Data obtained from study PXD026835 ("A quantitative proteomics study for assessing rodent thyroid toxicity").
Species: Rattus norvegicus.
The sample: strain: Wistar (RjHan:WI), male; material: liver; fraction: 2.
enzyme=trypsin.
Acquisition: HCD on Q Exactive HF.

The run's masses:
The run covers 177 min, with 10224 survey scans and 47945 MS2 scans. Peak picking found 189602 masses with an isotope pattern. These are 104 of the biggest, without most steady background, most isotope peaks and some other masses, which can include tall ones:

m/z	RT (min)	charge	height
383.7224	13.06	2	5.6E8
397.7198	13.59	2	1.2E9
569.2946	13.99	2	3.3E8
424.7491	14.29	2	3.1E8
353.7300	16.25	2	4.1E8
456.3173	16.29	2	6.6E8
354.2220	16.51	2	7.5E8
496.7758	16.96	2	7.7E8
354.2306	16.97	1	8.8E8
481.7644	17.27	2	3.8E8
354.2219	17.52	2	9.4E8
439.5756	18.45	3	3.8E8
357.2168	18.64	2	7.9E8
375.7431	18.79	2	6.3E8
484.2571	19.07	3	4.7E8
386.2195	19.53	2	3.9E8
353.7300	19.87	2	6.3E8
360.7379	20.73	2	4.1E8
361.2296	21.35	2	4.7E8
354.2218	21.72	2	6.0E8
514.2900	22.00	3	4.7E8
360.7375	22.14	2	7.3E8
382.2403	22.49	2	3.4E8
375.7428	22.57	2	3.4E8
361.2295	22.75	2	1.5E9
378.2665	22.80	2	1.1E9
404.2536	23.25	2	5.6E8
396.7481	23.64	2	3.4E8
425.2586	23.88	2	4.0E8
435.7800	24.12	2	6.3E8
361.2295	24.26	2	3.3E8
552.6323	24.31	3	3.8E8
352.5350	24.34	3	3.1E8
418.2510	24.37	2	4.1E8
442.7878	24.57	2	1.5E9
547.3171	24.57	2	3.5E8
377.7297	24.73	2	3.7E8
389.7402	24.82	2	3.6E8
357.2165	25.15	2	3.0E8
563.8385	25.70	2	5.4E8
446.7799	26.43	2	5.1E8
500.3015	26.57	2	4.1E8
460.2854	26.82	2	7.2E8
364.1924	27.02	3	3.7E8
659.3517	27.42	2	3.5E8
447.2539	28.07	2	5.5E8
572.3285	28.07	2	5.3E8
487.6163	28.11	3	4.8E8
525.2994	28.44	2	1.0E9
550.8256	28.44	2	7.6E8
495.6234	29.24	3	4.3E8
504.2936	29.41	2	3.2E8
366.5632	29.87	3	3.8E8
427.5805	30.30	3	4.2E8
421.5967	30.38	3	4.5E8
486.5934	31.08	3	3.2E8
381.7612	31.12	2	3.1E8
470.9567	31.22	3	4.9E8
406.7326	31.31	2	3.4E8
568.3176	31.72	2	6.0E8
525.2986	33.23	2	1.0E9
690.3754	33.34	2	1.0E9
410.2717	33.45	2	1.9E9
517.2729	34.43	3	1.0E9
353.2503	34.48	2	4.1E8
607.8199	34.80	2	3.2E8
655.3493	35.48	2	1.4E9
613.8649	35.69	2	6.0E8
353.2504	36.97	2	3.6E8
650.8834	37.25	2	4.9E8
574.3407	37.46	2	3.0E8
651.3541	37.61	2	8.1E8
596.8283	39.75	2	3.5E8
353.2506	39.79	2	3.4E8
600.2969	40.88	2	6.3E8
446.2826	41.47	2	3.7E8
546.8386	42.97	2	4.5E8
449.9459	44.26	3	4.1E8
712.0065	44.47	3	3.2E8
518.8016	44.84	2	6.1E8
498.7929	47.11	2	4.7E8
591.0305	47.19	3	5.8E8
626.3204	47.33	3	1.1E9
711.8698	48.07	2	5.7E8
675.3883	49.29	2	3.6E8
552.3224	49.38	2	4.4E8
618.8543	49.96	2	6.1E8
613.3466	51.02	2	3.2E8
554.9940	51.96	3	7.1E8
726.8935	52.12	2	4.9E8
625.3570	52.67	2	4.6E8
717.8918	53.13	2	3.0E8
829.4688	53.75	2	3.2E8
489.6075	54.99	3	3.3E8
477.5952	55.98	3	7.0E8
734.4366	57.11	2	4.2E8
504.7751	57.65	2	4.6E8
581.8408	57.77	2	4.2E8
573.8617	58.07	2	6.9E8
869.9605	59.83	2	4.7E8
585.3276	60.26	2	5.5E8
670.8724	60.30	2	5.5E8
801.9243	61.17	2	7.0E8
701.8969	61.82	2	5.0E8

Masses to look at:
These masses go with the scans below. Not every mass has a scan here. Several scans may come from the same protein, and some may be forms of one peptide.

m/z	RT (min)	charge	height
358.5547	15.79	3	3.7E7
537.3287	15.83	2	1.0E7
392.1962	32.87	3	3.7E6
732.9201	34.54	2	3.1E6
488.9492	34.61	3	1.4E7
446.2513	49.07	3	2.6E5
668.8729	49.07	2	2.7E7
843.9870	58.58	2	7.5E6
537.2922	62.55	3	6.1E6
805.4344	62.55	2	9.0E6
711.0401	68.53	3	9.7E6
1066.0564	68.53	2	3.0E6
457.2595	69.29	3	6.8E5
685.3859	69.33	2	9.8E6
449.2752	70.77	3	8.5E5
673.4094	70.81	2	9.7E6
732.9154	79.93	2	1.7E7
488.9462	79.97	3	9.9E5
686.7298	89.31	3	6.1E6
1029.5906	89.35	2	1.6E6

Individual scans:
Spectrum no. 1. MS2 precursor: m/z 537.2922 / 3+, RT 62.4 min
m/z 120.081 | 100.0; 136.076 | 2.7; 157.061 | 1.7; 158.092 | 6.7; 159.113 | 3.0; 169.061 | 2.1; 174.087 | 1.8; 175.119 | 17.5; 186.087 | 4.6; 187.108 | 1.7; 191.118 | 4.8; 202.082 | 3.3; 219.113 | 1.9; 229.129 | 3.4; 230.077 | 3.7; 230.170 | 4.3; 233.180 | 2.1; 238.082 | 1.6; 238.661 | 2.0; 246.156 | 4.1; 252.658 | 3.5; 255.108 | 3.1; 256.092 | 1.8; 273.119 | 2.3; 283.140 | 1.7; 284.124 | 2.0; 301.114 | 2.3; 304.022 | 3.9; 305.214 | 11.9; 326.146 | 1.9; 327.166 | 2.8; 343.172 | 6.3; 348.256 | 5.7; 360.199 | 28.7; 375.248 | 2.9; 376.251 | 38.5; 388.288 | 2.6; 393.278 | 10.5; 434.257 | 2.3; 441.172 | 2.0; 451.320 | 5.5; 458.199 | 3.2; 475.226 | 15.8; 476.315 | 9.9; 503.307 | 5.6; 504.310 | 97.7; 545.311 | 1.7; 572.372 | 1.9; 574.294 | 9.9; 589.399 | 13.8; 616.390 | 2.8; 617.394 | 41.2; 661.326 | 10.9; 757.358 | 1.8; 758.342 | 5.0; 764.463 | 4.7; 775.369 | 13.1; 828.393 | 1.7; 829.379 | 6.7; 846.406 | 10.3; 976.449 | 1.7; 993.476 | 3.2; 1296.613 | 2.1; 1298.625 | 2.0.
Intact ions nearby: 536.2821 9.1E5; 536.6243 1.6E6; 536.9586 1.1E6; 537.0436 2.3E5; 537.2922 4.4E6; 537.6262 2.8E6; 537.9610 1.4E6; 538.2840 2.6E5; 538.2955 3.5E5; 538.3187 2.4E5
Assignments: 120.081: imm F | 158.092: y1-NH3 | 159.113: int SV-CO | 174.087: int NS-CO | 175.119: y1 | 186.087: int AN | 187.108: int SV | 191.118: int FA-CO | 202.082: int NS | 219.113: int FA | 229.129: y2-NH3 | 230.077: int DN | 246.156: y2 | 255.108: int ANS-H2O | 273.119: int ANS | 301.114: int DNA | 305.214: whole tag | 343.172: y3-NH3 | 348.256: a1 | 360.199: y3 | 376.251: b1 | 458.199: y4-NH3 | 475.226: y4 | 476.315: a2 | 504.310: b2 | 574.294: y5 | 589.399: a3 | 617.394: b3 | 661.326: y6 | 757.358: y7-H2O | 758.342: y7-NH3 | 764.463: b4 | 775.369: y7 | 828.393: y8-H2O | 829.379: y8-NH3 | 846.406: y8 | 976.449: y9-NH3 | 993.476: y9
Call: (+304.21)-AQIFANSVDNAR (near certain)
From: Keratin, type I cytoskeletal 18 (Krt18, Q5BJY9) (or a close relative)

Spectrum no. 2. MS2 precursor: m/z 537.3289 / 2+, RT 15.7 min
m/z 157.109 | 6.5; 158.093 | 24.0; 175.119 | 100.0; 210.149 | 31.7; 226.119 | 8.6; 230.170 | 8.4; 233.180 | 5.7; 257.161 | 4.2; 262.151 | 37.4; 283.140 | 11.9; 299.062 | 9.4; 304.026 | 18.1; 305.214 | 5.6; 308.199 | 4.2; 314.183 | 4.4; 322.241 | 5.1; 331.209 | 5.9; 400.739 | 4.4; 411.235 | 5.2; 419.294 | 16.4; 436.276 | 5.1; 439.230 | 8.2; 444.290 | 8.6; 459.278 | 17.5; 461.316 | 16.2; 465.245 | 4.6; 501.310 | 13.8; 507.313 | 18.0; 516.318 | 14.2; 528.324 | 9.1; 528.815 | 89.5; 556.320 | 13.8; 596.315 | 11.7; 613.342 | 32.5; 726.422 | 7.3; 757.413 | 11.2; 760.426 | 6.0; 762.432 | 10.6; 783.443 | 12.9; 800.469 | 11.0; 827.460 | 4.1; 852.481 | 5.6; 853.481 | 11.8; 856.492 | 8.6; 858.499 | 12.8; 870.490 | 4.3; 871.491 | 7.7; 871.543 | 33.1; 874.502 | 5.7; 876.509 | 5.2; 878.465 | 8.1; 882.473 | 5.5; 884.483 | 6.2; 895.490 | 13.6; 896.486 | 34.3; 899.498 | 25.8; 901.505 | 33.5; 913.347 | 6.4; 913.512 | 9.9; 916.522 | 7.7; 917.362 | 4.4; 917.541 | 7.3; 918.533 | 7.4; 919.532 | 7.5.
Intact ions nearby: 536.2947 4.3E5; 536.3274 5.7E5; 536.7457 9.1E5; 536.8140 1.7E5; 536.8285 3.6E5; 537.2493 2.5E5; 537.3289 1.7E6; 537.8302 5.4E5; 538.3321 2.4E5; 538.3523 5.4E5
Assignments: 157.109: y1-H2O | 158.093: y1-NH3 | 175.119: y1 | 257.161: y2-NH3 | 283.140: int GPQ | 305.214: whole tag | 314.183: y3-NH3 | 331.209: y3 | 400.739: b5²⁺ | 461.316: b1 | 501.310: b2-NH3 | 528.324: precursor-H2O²⁺ | 528.815: precursor-NH3²⁺ | 556.320: y5 | 596.315: y6-NH3 | 613.342: y6 | 726.422: b4-NH3 | 783.443: b5-NH3 | 800.469: b5
Call: (+304.21)-RGPQGVR (near certain)
From: Keratin, type I cytoskeletal 18 (Krt18, Q5BJY9) (or a close relative)

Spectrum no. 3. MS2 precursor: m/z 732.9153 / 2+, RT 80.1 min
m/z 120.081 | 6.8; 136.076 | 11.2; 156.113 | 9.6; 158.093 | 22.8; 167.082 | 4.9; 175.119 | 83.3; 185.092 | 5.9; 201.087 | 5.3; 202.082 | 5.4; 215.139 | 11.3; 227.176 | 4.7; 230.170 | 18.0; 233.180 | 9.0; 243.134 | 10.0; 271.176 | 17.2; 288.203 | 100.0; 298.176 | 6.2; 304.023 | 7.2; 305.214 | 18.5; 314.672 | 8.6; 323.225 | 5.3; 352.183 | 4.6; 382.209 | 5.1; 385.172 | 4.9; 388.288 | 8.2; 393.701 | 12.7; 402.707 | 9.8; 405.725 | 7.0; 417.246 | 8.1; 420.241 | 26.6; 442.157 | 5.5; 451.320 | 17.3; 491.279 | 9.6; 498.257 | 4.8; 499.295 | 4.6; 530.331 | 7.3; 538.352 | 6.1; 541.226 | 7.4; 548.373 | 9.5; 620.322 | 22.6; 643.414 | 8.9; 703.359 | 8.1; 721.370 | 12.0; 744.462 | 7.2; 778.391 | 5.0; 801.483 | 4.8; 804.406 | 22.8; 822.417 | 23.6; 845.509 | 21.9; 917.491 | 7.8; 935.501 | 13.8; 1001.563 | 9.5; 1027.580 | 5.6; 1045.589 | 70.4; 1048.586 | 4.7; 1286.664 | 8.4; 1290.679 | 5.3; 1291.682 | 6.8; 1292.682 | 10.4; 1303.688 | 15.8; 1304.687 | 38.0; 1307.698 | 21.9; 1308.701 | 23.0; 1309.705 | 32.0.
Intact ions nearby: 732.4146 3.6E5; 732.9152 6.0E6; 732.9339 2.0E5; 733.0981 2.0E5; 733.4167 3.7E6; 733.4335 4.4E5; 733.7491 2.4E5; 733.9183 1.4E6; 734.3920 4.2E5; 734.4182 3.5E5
Assignments: 158.093: y1-NH3 | 175.119: y1 | 201.087: int AE | 215.139: int TL | 227.176: int LL | 243.134: int LE | 271.176: y2-NH3 | 288.203: y2 | 305.214: whole tag | 417.246: y3 | 420.241: b1 | 491.279: b2 | 530.331: y4 | 620.322: b3 | 643.414: y5 | 703.359: b4-H2O | 721.370: b4 | 744.462: y6 | 804.406: b5-H2O | 822.417: b5 | 845.509: y7 | 917.491: b6-H2O | 935.501: b6 | 1027.580: y9-H2O | 1045.589: y9 | 1048.586: b7
Call: (+304.21)-DAETTLLELR (near certain)
From: Keratin, type I cytoskeletal 18 (Krt18, Q5BJY9) (or a close relative)

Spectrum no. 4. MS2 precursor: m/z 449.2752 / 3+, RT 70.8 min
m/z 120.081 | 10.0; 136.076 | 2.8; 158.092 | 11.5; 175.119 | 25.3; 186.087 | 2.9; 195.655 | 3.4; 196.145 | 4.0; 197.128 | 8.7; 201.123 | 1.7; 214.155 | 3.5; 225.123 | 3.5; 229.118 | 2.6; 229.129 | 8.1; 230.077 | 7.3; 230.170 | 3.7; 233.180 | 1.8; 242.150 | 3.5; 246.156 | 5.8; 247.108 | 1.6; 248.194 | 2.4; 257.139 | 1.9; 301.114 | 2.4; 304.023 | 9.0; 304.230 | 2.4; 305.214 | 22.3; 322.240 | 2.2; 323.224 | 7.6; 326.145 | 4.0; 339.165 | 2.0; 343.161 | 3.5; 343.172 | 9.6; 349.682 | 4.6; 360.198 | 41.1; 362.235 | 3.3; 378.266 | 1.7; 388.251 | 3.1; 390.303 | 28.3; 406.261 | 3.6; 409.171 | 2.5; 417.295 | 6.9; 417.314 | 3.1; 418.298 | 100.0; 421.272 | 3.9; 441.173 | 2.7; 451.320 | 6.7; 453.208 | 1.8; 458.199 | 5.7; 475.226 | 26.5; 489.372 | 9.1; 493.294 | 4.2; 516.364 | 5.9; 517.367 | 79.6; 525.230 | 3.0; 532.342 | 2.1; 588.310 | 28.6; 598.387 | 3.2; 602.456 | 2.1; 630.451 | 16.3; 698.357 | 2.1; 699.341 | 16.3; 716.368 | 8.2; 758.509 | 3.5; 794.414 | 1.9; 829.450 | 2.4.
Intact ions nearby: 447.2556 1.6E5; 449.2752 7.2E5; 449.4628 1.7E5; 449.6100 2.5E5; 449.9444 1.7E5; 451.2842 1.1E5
Assignments: 158.092: y1-NH3 | 175.119: y1 | 186.087: int NA | 201.123: int ID-CO | 214.155: int LQ-CO | 229.118: int ID | 229.129: y2-NH3 | 230.077: int DN | 242.150: int LQ | 246.156: y2 | 301.114: int DNA | 305.214: whole tag | 343.161: int IDN | 343.172: y3-NH3 | 349.682: y6-H2O²⁺ | 360.198: y3 | 390.303: a1 | 418.298: b1 | 458.199: y4-NH3 | 475.226: y4 | 489.372: a2 | 517.367: b2 | 588.310: y5 | 602.456: a3 | 630.451: b3 | 698.357: y6-H2O | 699.341: y6-NH3 | 716.368: y6 | 758.509: b4 | 829.450: y7
Call: (+304.21)-IVLQIDNAR (near certain)
From: Keratin, type I cytoskeletal 18 (Krt18, Q5BJY9) (or a close relative)

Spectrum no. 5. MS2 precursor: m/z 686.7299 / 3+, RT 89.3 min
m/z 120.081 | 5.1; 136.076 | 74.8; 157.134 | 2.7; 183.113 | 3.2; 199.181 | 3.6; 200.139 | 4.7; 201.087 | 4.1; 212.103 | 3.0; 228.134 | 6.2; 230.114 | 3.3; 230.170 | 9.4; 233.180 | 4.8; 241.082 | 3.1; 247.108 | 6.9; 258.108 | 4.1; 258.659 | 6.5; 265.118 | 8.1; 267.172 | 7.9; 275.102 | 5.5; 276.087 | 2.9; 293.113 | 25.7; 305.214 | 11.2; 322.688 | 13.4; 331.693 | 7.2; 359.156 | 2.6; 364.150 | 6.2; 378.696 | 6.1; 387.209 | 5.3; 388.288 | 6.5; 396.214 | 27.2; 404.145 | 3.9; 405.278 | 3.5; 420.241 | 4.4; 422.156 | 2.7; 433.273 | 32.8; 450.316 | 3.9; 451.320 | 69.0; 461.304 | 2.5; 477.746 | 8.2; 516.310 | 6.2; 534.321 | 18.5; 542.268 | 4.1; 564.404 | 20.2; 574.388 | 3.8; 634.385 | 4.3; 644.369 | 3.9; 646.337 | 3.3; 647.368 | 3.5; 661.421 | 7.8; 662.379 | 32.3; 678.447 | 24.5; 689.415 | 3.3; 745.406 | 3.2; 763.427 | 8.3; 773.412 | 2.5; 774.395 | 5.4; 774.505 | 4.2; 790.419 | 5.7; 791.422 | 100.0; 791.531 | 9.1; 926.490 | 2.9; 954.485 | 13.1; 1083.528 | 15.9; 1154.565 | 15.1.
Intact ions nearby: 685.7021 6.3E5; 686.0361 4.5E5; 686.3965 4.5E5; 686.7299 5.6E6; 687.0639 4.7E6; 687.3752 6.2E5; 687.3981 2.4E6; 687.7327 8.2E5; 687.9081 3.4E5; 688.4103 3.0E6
Assignments: 136.076: imm Y | 200.139: int LN-CO | 201.087: int EA | 212.103: int TQ-H2O | 228.134: int LN | 230.114: int TQ | 258.108: int QE | 265.118: int EY-CO | 275.102: int EY-H2O | 293.113: int EY | 305.214: whole tag | 359.156: int TQE | 364.150: int YEA | 404.145: int EYE-H2O | 405.278: a1 | 422.156: int EYE | 433.273: b1 | 451.320: y1 | 516.310: b2-H2O | 534.321: b2 | 564.404: y2 | 634.385: y8²⁺ | 644.369: b3-H2O | 661.421: y3-NH3 | 662.379: b3 | 678.447: y3 | 763.427: a4 | 773.412: b4-H2O | 774.395: b4-NH3 | 774.505: y4-NH3 | 791.422: b4 | 791.531: y4 | 926.490: a5 | 954.485: b5 | 1083.528: b6 | 1154.565: b7
Call: (+304.21)-QTQEYEALLNIK(+304.21) (near certain)
From: Keratin, type I cytoskeletal 18 (Krt18, Q5BJY9) (or a close relative)

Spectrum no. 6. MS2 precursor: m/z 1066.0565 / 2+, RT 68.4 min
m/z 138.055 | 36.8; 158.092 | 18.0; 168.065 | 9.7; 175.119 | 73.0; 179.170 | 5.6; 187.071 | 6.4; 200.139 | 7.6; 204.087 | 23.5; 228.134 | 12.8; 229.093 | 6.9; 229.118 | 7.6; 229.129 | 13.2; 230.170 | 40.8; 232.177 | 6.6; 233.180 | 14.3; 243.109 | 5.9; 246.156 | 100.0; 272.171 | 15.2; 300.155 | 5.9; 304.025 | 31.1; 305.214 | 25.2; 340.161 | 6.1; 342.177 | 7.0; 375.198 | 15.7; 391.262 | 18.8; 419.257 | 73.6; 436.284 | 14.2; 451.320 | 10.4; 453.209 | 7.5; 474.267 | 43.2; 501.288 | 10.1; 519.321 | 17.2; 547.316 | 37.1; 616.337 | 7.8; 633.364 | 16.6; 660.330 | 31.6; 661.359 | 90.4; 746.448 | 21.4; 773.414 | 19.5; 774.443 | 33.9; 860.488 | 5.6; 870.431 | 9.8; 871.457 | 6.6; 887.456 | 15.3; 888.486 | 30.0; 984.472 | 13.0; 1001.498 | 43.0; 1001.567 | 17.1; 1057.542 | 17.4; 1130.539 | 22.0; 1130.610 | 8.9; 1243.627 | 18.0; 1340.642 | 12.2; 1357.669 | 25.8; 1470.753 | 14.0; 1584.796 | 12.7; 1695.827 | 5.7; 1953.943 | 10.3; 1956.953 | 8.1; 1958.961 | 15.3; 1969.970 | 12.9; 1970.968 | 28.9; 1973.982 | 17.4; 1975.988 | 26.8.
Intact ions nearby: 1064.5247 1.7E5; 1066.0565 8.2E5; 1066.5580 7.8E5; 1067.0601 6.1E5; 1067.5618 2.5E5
Assignments: 158.092: y1-NH3 | 175.119: y1 | 187.071: int GE | 200.139: int NI-CO | 228.134: int NI | 229.093: int NN | 229.118: int EV | 229.129: y2-NH3 | 243.109: int QN | 246.156: y2 | 300.155: int LGE | 305.214: whole tag | 342.177: int NIN | 375.198: y3 | 391.262: a1 | 419.257: b1 | 474.267: y4 | 519.321: a2 | 547.316: b2 | 633.364: a3 | 660.330: y6 | 661.359: b3 | 746.448: a4 | 773.414: y7 | 774.443: b4 | 860.488: a5 | 870.431: y8-NH3 | 871.457: b5-NH3 | 887.456: y8 | 888.486: b5 | 984.472: y9-NH3 | 1001.498: y9 | 1001.567: b6 | 1057.542: precursor-NH3²⁺ | 1130.539: y10 | 1130.610: b7 | 1243.627: y11 | 1340.642: y12-NH3 | 1357.669: y12 | 1470.753: y13 | 1584.796: y14 | 1695.827: y15-NH3
Call: (+304.21)-NQNINLENNLGEVEAR (near certain)
From: Keratin, type I cytoskeletal 18 (Krt18, Q5BJY9) (or a close relative)

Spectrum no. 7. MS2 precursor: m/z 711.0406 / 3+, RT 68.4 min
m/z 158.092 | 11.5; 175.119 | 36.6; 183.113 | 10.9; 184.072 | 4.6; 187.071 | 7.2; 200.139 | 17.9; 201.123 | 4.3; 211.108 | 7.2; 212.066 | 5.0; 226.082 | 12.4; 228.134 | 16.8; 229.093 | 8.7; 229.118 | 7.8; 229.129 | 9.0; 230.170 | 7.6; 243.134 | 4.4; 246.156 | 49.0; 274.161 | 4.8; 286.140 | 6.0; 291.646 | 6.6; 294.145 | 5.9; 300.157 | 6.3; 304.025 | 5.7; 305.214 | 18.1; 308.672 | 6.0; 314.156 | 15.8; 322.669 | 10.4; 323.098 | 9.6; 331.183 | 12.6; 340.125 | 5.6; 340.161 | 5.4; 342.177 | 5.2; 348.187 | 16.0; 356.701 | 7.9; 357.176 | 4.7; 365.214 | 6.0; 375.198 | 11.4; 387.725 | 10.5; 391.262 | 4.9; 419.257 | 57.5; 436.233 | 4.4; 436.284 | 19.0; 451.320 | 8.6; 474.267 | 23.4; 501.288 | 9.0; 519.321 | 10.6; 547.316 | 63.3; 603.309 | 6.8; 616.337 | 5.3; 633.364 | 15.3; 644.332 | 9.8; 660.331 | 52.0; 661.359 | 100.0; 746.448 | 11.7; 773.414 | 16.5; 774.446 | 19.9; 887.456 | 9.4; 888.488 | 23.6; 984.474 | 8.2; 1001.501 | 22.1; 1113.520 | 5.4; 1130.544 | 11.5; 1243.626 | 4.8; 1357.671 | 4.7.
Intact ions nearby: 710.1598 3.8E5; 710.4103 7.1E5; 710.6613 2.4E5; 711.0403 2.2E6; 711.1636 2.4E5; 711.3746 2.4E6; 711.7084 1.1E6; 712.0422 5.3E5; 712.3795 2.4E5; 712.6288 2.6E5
Same neutral mass as scan 6, in a different charge state and at about the same time. Recurring here: scan 6's y4, y6, y7, y8, y9, y10, y11 and y12.
Assignments: 158.092: y1-NH3 | 175.119: y1 | 187.071: int GE | 200.139: int NI-CO | 201.123: int EV-CO | 211.108: int EV-H2O | 228.134: int NI | 229.093: int NN | 229.118: int EV | 229.129: y2-NH3 | 243.134: int LE | 246.156: y2 | 286.140: int GEV | 300.157: int LGE | 305.214: whole tag | 342.177: int NIN | 357.176: int NLE | 375.198: y3 | 391.262: a1 | 419.257: b1 | 474.267: y4 | 519.321: a2 | 547.316: b2 | 603.309: y5 | 633.364: a3 | 644.332: b3-NH3 | 660.331: y6 | 661.359: b3 | 746.448: a4 | 773.414: y7 | 774.446: b4 | 887.456: y8 | 888.488: b5 | 984.474: y9-NH3 | 1001.501: y9 | 1113.520: y10-NH3 | 1130.544: y10 | 1243.626: y11 | 1357.671: y12
Call: (+304.21)-NQNINLENNLGEVEAR (near certain)
From: Keratin, type I cytoskeletal 18 (Krt18, Q5BJY9) (or a close relative)

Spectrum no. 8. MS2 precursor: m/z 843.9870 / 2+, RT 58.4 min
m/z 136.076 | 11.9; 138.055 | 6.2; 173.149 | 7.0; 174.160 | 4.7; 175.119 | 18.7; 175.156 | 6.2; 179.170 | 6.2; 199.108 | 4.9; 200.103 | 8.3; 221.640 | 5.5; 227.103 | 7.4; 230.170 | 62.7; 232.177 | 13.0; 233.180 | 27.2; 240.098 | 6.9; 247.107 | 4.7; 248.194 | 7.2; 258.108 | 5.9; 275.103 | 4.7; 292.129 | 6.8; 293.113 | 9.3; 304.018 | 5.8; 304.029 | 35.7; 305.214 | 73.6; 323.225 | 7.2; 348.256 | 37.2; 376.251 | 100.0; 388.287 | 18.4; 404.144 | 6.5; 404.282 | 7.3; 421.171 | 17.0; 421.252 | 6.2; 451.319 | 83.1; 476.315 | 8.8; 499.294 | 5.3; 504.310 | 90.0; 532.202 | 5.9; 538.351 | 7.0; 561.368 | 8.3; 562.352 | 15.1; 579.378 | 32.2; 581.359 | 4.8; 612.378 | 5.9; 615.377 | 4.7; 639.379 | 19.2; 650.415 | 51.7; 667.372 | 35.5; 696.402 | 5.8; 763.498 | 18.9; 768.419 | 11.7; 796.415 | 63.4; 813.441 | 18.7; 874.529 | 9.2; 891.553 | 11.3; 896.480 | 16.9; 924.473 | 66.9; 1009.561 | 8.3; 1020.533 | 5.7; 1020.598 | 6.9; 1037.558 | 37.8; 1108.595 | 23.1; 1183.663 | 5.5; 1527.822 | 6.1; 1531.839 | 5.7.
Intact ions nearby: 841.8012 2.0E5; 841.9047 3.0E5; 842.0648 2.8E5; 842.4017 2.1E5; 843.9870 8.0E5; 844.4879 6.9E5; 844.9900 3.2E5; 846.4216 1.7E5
Assignments: 136.076: imm Y | 200.103: int AQ | 240.098: int EQ-H2O | 258.108: int EQ | 275.103: int YE-H2O | 292.129: int QY | 293.113: int YE | 305.214: whole tag | 348.256: a1 | 376.251: b1 | 421.171: int QYE | 451.319: y1 | 476.315: a2 | 504.310: b2 | 561.368: y2-H2O | 562.352: y2-NH3 | 579.378: y2 | 639.379: a3 | 650.415: y3 | 667.372: b3 | 763.498: y4 | 768.419: a4 | 796.415: b4 | 874.529: y5-NH3 | 891.553: y5 | 896.480: a5 | 924.473: b5 | 1009.561: a6 | 1020.533: b6-NH3 | 1020.598: y6 | 1037.558: b6 | 1108.595: b7 | 1183.663: y7
Call: (+304.21)-AQYEQLAQK(+304.21) (near certain)
From: Keratin, type I cytoskeletal 18 (Krt18, Q5BJY9) (or a close relative)

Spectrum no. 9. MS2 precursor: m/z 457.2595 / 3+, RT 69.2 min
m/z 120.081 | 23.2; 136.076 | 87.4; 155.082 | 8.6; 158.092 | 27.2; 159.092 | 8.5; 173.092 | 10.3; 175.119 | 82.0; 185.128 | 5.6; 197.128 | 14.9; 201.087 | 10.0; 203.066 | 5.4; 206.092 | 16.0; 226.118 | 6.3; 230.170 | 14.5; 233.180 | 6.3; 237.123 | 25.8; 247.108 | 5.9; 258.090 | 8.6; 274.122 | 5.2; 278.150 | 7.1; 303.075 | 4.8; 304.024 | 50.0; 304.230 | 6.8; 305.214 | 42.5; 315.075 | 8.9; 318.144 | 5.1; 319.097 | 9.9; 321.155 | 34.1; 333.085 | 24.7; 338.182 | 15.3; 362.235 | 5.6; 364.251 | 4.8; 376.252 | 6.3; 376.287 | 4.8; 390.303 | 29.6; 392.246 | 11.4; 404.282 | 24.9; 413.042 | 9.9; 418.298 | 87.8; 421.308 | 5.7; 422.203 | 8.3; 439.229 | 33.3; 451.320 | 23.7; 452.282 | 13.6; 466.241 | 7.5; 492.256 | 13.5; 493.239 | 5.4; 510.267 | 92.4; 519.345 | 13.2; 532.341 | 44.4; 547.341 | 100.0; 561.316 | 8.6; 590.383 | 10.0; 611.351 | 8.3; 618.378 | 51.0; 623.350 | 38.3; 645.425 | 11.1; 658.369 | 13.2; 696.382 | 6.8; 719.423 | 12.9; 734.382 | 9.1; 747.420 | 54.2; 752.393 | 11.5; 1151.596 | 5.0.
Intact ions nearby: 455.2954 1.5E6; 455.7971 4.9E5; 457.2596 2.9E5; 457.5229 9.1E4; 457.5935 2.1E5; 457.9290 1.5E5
Assignments: 136.076: imm Y | 155.082: int AT-H2O | 158.092: y1-NH3 | 173.092: int AT | 175.119: y1 | 185.128: int IA | 201.087: int EA | 305.214: whole tag | 321.155: y2-NH3 | 338.182: y2 | 390.303: a1 | 418.298: b1 | 422.203: y3-NH3 | 439.229: y3 | 492.256: y4-H2O | 493.239: y4-NH3 | 510.267: y4 | 519.345: a2 | 547.341: b2 | 590.383: a3 | 618.378: b3 | 623.350: y5 | 719.423: a4 | 734.382: y6-H2O | 747.420: b4 | 752.393: y6
Call: (+304.21)-LEAEIATYR (near certain)
From: Keratin, type I cytoskeletal 18 (Krt18, Q5BJY9) (or a close relative)

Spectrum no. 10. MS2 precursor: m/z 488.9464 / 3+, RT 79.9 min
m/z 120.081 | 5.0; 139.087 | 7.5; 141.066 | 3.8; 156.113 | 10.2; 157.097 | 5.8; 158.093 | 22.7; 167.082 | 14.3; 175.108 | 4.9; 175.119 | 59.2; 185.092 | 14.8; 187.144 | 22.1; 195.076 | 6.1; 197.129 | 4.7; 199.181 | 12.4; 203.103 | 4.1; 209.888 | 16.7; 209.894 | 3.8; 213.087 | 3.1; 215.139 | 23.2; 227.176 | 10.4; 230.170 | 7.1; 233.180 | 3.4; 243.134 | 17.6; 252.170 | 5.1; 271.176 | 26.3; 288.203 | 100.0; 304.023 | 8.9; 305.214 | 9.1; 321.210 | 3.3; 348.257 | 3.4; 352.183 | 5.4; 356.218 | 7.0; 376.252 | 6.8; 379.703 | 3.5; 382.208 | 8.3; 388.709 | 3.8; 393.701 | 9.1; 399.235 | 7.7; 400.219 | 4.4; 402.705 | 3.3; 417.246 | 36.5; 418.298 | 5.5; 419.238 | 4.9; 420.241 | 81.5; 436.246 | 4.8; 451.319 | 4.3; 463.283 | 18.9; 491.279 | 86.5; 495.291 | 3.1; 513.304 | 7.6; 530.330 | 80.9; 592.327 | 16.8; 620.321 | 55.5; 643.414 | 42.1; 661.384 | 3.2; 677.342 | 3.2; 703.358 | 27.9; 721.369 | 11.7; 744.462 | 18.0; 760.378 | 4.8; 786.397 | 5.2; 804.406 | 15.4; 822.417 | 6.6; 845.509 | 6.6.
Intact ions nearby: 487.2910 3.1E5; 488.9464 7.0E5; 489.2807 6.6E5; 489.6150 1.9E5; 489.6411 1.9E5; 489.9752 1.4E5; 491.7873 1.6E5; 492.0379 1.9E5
Same neutral mass as scan 3, at another charge and at about the same time. Shared peaks include that scan's b5, y1, y2, y3, y4, y5, y6 and y7.
Assignments: 158.093: y1-NH3 | 175.108: int TT-CO | 175.119: y1 | 185.092: int TT-H2O | 187.144: int TL-CO | 197.129: int TL-H2O | 199.181: int LL-CO | 203.103: int TT | 215.139: int TL | 227.176: int LL | 243.134: int LE | 271.176: y2-NH3 | 288.203: y2 | 305.214: whole tag | 356.218: int LLE | 399.235: y3-H2O | 400.219: y3-NH3 | 417.246: y3 | 420.241: b1 | 463.283: a2 | 491.279: b2 | 513.304: y4-NH3 | 530.330: y4 | 592.327: a3 | 620.321: b3 | 643.414: y5 | 703.358: b4-H2O | 721.369: b4 | 744.462: y6 | 804.406: b5-H2O | 822.417: b5 | 845.509: y7
Call: (+304.21)-DAETTLLELR (near certain)
From: Keratin, type I cytoskeletal 18 (Krt18, Q5BJY9) (or a close relative)

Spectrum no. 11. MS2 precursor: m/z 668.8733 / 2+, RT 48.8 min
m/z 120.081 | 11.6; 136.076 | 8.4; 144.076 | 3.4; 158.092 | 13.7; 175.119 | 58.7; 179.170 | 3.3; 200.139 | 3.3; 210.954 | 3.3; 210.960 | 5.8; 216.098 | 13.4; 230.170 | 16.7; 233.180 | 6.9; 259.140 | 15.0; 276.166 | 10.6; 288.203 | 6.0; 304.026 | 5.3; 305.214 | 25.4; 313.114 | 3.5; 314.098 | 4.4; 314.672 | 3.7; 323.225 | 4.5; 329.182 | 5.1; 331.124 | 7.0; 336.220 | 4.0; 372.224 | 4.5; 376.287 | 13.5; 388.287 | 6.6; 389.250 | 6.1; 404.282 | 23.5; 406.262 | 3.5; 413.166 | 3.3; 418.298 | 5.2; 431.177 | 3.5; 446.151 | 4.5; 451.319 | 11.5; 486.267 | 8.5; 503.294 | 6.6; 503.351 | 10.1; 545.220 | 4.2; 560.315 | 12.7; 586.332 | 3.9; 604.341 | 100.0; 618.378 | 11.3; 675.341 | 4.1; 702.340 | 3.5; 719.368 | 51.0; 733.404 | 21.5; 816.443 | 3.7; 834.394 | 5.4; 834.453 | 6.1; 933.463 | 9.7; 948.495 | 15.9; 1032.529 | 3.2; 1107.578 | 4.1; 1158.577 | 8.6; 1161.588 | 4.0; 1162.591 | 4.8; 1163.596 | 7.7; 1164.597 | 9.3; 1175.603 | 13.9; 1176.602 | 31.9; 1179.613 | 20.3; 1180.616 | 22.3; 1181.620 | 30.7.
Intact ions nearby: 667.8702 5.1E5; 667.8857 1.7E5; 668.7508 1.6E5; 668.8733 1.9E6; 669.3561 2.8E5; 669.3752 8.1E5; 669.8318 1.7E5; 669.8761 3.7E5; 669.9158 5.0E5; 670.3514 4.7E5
Assignments: 158.092: y1-NH3 | 175.119: y1 | 216.098: int TN | 259.140: y2-NH3 | 276.166: y2 | 305.214: whole tag | 313.114: int DTN-H2O | 329.182: int TNI | 331.124: int DTN | 372.224: y3-NH3 | 376.287: a1 | 389.250: y3 | 404.282: b1 | 431.177: int VDDT | 446.151: int DDTN | 486.267: y4-NH3 | 503.294: y4 | 503.351: b2 | 586.332: y5-H2O | 604.341: y5 | 618.378: b3 | 702.340: y6-NH3 | 719.368: y6 | 733.404: b4 | 816.443: b5-H2O | 834.394: y7 | 834.453: b5 | 933.463: y8 | 948.495: b6
Call: (+304.21)-VVDDTNITR (near certain)
From: Keratin, type I cytoskeletal 18 (Krt18, Q5BJY9) (or a close relative)

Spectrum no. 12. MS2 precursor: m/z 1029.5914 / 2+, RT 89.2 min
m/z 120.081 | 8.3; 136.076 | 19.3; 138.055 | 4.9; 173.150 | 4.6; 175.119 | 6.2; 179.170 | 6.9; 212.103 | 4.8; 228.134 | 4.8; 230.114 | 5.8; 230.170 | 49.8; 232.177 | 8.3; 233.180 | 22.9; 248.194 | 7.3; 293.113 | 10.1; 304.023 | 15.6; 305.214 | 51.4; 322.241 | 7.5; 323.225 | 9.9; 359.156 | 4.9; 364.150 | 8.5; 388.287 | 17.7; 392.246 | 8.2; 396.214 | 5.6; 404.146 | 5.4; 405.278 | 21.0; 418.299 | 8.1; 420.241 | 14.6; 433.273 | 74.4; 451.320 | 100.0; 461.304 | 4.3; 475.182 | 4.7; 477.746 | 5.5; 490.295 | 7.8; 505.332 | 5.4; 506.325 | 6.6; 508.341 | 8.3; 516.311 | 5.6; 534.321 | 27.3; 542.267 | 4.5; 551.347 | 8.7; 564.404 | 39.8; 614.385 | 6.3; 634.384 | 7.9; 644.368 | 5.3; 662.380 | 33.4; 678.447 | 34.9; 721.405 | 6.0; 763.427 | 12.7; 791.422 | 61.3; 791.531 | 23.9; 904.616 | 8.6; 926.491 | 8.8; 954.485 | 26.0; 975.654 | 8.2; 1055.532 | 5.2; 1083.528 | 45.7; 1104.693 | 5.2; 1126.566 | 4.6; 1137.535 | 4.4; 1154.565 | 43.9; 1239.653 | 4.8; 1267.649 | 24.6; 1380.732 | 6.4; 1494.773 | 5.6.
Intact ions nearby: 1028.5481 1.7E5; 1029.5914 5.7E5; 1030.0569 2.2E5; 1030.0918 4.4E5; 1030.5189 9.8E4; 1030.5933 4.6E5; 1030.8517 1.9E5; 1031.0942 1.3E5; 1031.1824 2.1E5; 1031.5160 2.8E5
Same neutral mass as scan 5, at another charge and at about the same time. Recurring here: scan 5's b5, b6, b7, y1, y2, y3, y4 and y8²⁺.
Assignments: 136.076: imm Y | 212.103: int TQ-H2O | 228.134: int LN | 230.114: int TQ | 293.113: int EY | 305.214: whole tag | 359.156: int TQE | 364.150: int YEA | 405.278: a1 | 433.273: b1 | 451.320: y1 | 506.325: a2 | 516.311: b2-H2O | 534.321: b2 | 564.404: y2 | 634.384: y8²⁺ | 644.368: b3-H2O | 662.380: b3 | 678.447: y3 | 763.427: a4 | 791.422: b4 | 791.531: y4 | 904.616: y5 | 926.491: a5 | 954.485: b5 | 975.654: y6 | 1055.532: a6 | 1083.528: b6 | 1104.693: y7 | 1126.566: a7 | 1137.535: b7-NH3 | 1154.565: b7 | 1239.653: a8 | 1267.649: b8 | 1380.732: b9 | 1494.773: b10
Call: (+304.21)-QTQEYEALLNIK(+304.21) (near certain)
From: Keratin, type I cytoskeletal 18 (Krt18, Q5BJY9) (or a close relative)

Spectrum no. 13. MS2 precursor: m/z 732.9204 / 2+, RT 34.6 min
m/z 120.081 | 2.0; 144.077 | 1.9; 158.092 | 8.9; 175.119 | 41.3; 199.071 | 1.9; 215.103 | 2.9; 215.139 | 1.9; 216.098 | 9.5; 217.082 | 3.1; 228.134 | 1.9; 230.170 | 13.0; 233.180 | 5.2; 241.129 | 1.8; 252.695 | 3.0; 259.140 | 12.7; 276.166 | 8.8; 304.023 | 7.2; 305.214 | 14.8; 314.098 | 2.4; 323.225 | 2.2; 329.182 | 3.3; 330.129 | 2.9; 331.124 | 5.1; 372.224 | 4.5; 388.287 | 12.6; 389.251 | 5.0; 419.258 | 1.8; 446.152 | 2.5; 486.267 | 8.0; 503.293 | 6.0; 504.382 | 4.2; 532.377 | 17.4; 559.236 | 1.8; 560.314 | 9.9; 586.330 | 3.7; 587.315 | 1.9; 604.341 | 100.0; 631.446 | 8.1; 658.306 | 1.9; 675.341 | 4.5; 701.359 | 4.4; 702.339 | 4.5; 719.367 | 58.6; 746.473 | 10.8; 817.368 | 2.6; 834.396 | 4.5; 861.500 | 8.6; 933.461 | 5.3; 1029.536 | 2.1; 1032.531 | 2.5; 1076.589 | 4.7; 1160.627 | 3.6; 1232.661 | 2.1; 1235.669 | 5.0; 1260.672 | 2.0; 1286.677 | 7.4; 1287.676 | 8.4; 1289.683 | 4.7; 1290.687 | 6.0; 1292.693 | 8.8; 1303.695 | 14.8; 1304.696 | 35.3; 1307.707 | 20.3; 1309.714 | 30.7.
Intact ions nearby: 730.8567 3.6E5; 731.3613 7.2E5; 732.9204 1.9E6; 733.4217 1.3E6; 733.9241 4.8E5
Compared with scan 11, the neutral mass is about 128.09 Da heavier. Shared peaks include scan 11's y1, y2, y3, y4, y5, y6, y7 and y8. Shifted by that mass: scan 11's b1 to 532.377 (b2 here), b2 to 631.446 (b3 here), b3 to 746.473 (b4 here), b4 to 861.500 (b5 here), b6 to 1076.589 (b7 here).
Assignments: 158.092: y1-NH3 | 175.119: y1 | 199.071: int DT-H2O | 215.103: int VD | 215.139: int IT | 216.098: int TN | 217.082: int DT | 228.134: int NI | 259.140: y2-NH3 | 276.166: y2 | 305.214: whole tag | 329.182: int TNI | 330.129: int VDD | 331.124: int DTN | 372.224: y3-NH3 | 389.251: y3 | 446.152: int DDTN | 486.267: y4-NH3 | 503.293: y4 | 504.382: a2 | 532.377: b2 | 586.330: y5-H2O | 587.315: y5-NH3 | 604.341: y5 | 631.446: b3 | 701.359: y6-H2O | 702.339: y6-NH3 | 719.367: y6 | 746.473: b4 | 817.368: y7-NH3 | 834.396: y7 | 861.500: b5 | 933.461: y8 | 1032.531: y9 | 1076.589: b7
Call: (+304.21)-KVVDDTNITR (very likely) / K(+304.21)VVDDTNITR (long shot)
From: Keratin, type I cytoskeletal 18 (Krt18, Q5BJY9) (or a close relative)

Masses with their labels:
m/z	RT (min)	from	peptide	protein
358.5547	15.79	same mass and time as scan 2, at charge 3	(+304.21)-RGPQGVR	Krt18 (or a close relative)
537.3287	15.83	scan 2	(+304.21)-RGPQGVR	Krt18 (or a close relative)
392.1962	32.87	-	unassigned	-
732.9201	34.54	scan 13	(+304.21)-KVVDDTNITR (site uncertain)	Krt18 (or a close relative)
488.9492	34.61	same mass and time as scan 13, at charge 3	(+304.21)-KVVDDTNITR (site uncertain)	Krt18 (or a close relative)
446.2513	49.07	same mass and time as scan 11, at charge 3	(+304.21)-VVDDTNITR	Krt18 (or a close relative)
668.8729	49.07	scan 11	(+304.21)-VVDDTNITR	Krt18 (or a close relative)
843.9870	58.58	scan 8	(+304.21)-AQYEQLAQK(+304.21)	Krt18 (or a close relative)
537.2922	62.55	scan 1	(+304.21)-AQIFANSVDNAR	Krt18 (or a close relative)
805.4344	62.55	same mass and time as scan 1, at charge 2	(+304.21)-AQIFANSVDNAR	Krt18 (or a close relative)
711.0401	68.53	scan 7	(+304.21)-NQNINLENNLGEVEAR	Krt18 (or a close relative)
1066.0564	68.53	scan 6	(+304.21)-NQNINLENNLGEVEAR	Krt18 (or a close relative)
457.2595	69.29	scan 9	(+304.21)-LEAEIATYR	Krt18 (or a close relative)
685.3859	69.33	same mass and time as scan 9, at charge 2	(+304.21)-LEAEIATYR	Krt18 (or a close relative)
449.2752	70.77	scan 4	(+304.21)-IVLQIDNAR	Krt18 (or a close relative)
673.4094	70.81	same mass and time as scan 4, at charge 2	(+304.21)-IVLQIDNAR	Krt18 (or a close relative)
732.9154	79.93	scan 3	(+304.21)-DAETTLLELR	Krt18 (or a close relative)
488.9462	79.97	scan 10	(+304.21)-DAETTLLELR	Krt18 (or a close relative)
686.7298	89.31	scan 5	(+304.21)-QTQEYEALLNIK(+304.21)	Krt18 (or a close relative)
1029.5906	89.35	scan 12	(+304.21)-QTQEYEALLNIK(+304.21)	Krt18 (or a close relative)

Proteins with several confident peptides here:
- Scans 1, 2, 3, 4, 5, 6, 7, 8, 9, 10, 11, 12 and 13: 10 peptides of Keratin, type I cytoskeletal 18 (Krt18, Q5BJY9). These scans cover residues 111-117, 131-151, 180-189, 247-255, 284-293, 308-323, 352-363 and 366-374 of its 423 residues. 1 of the peptides could also come from a close relative.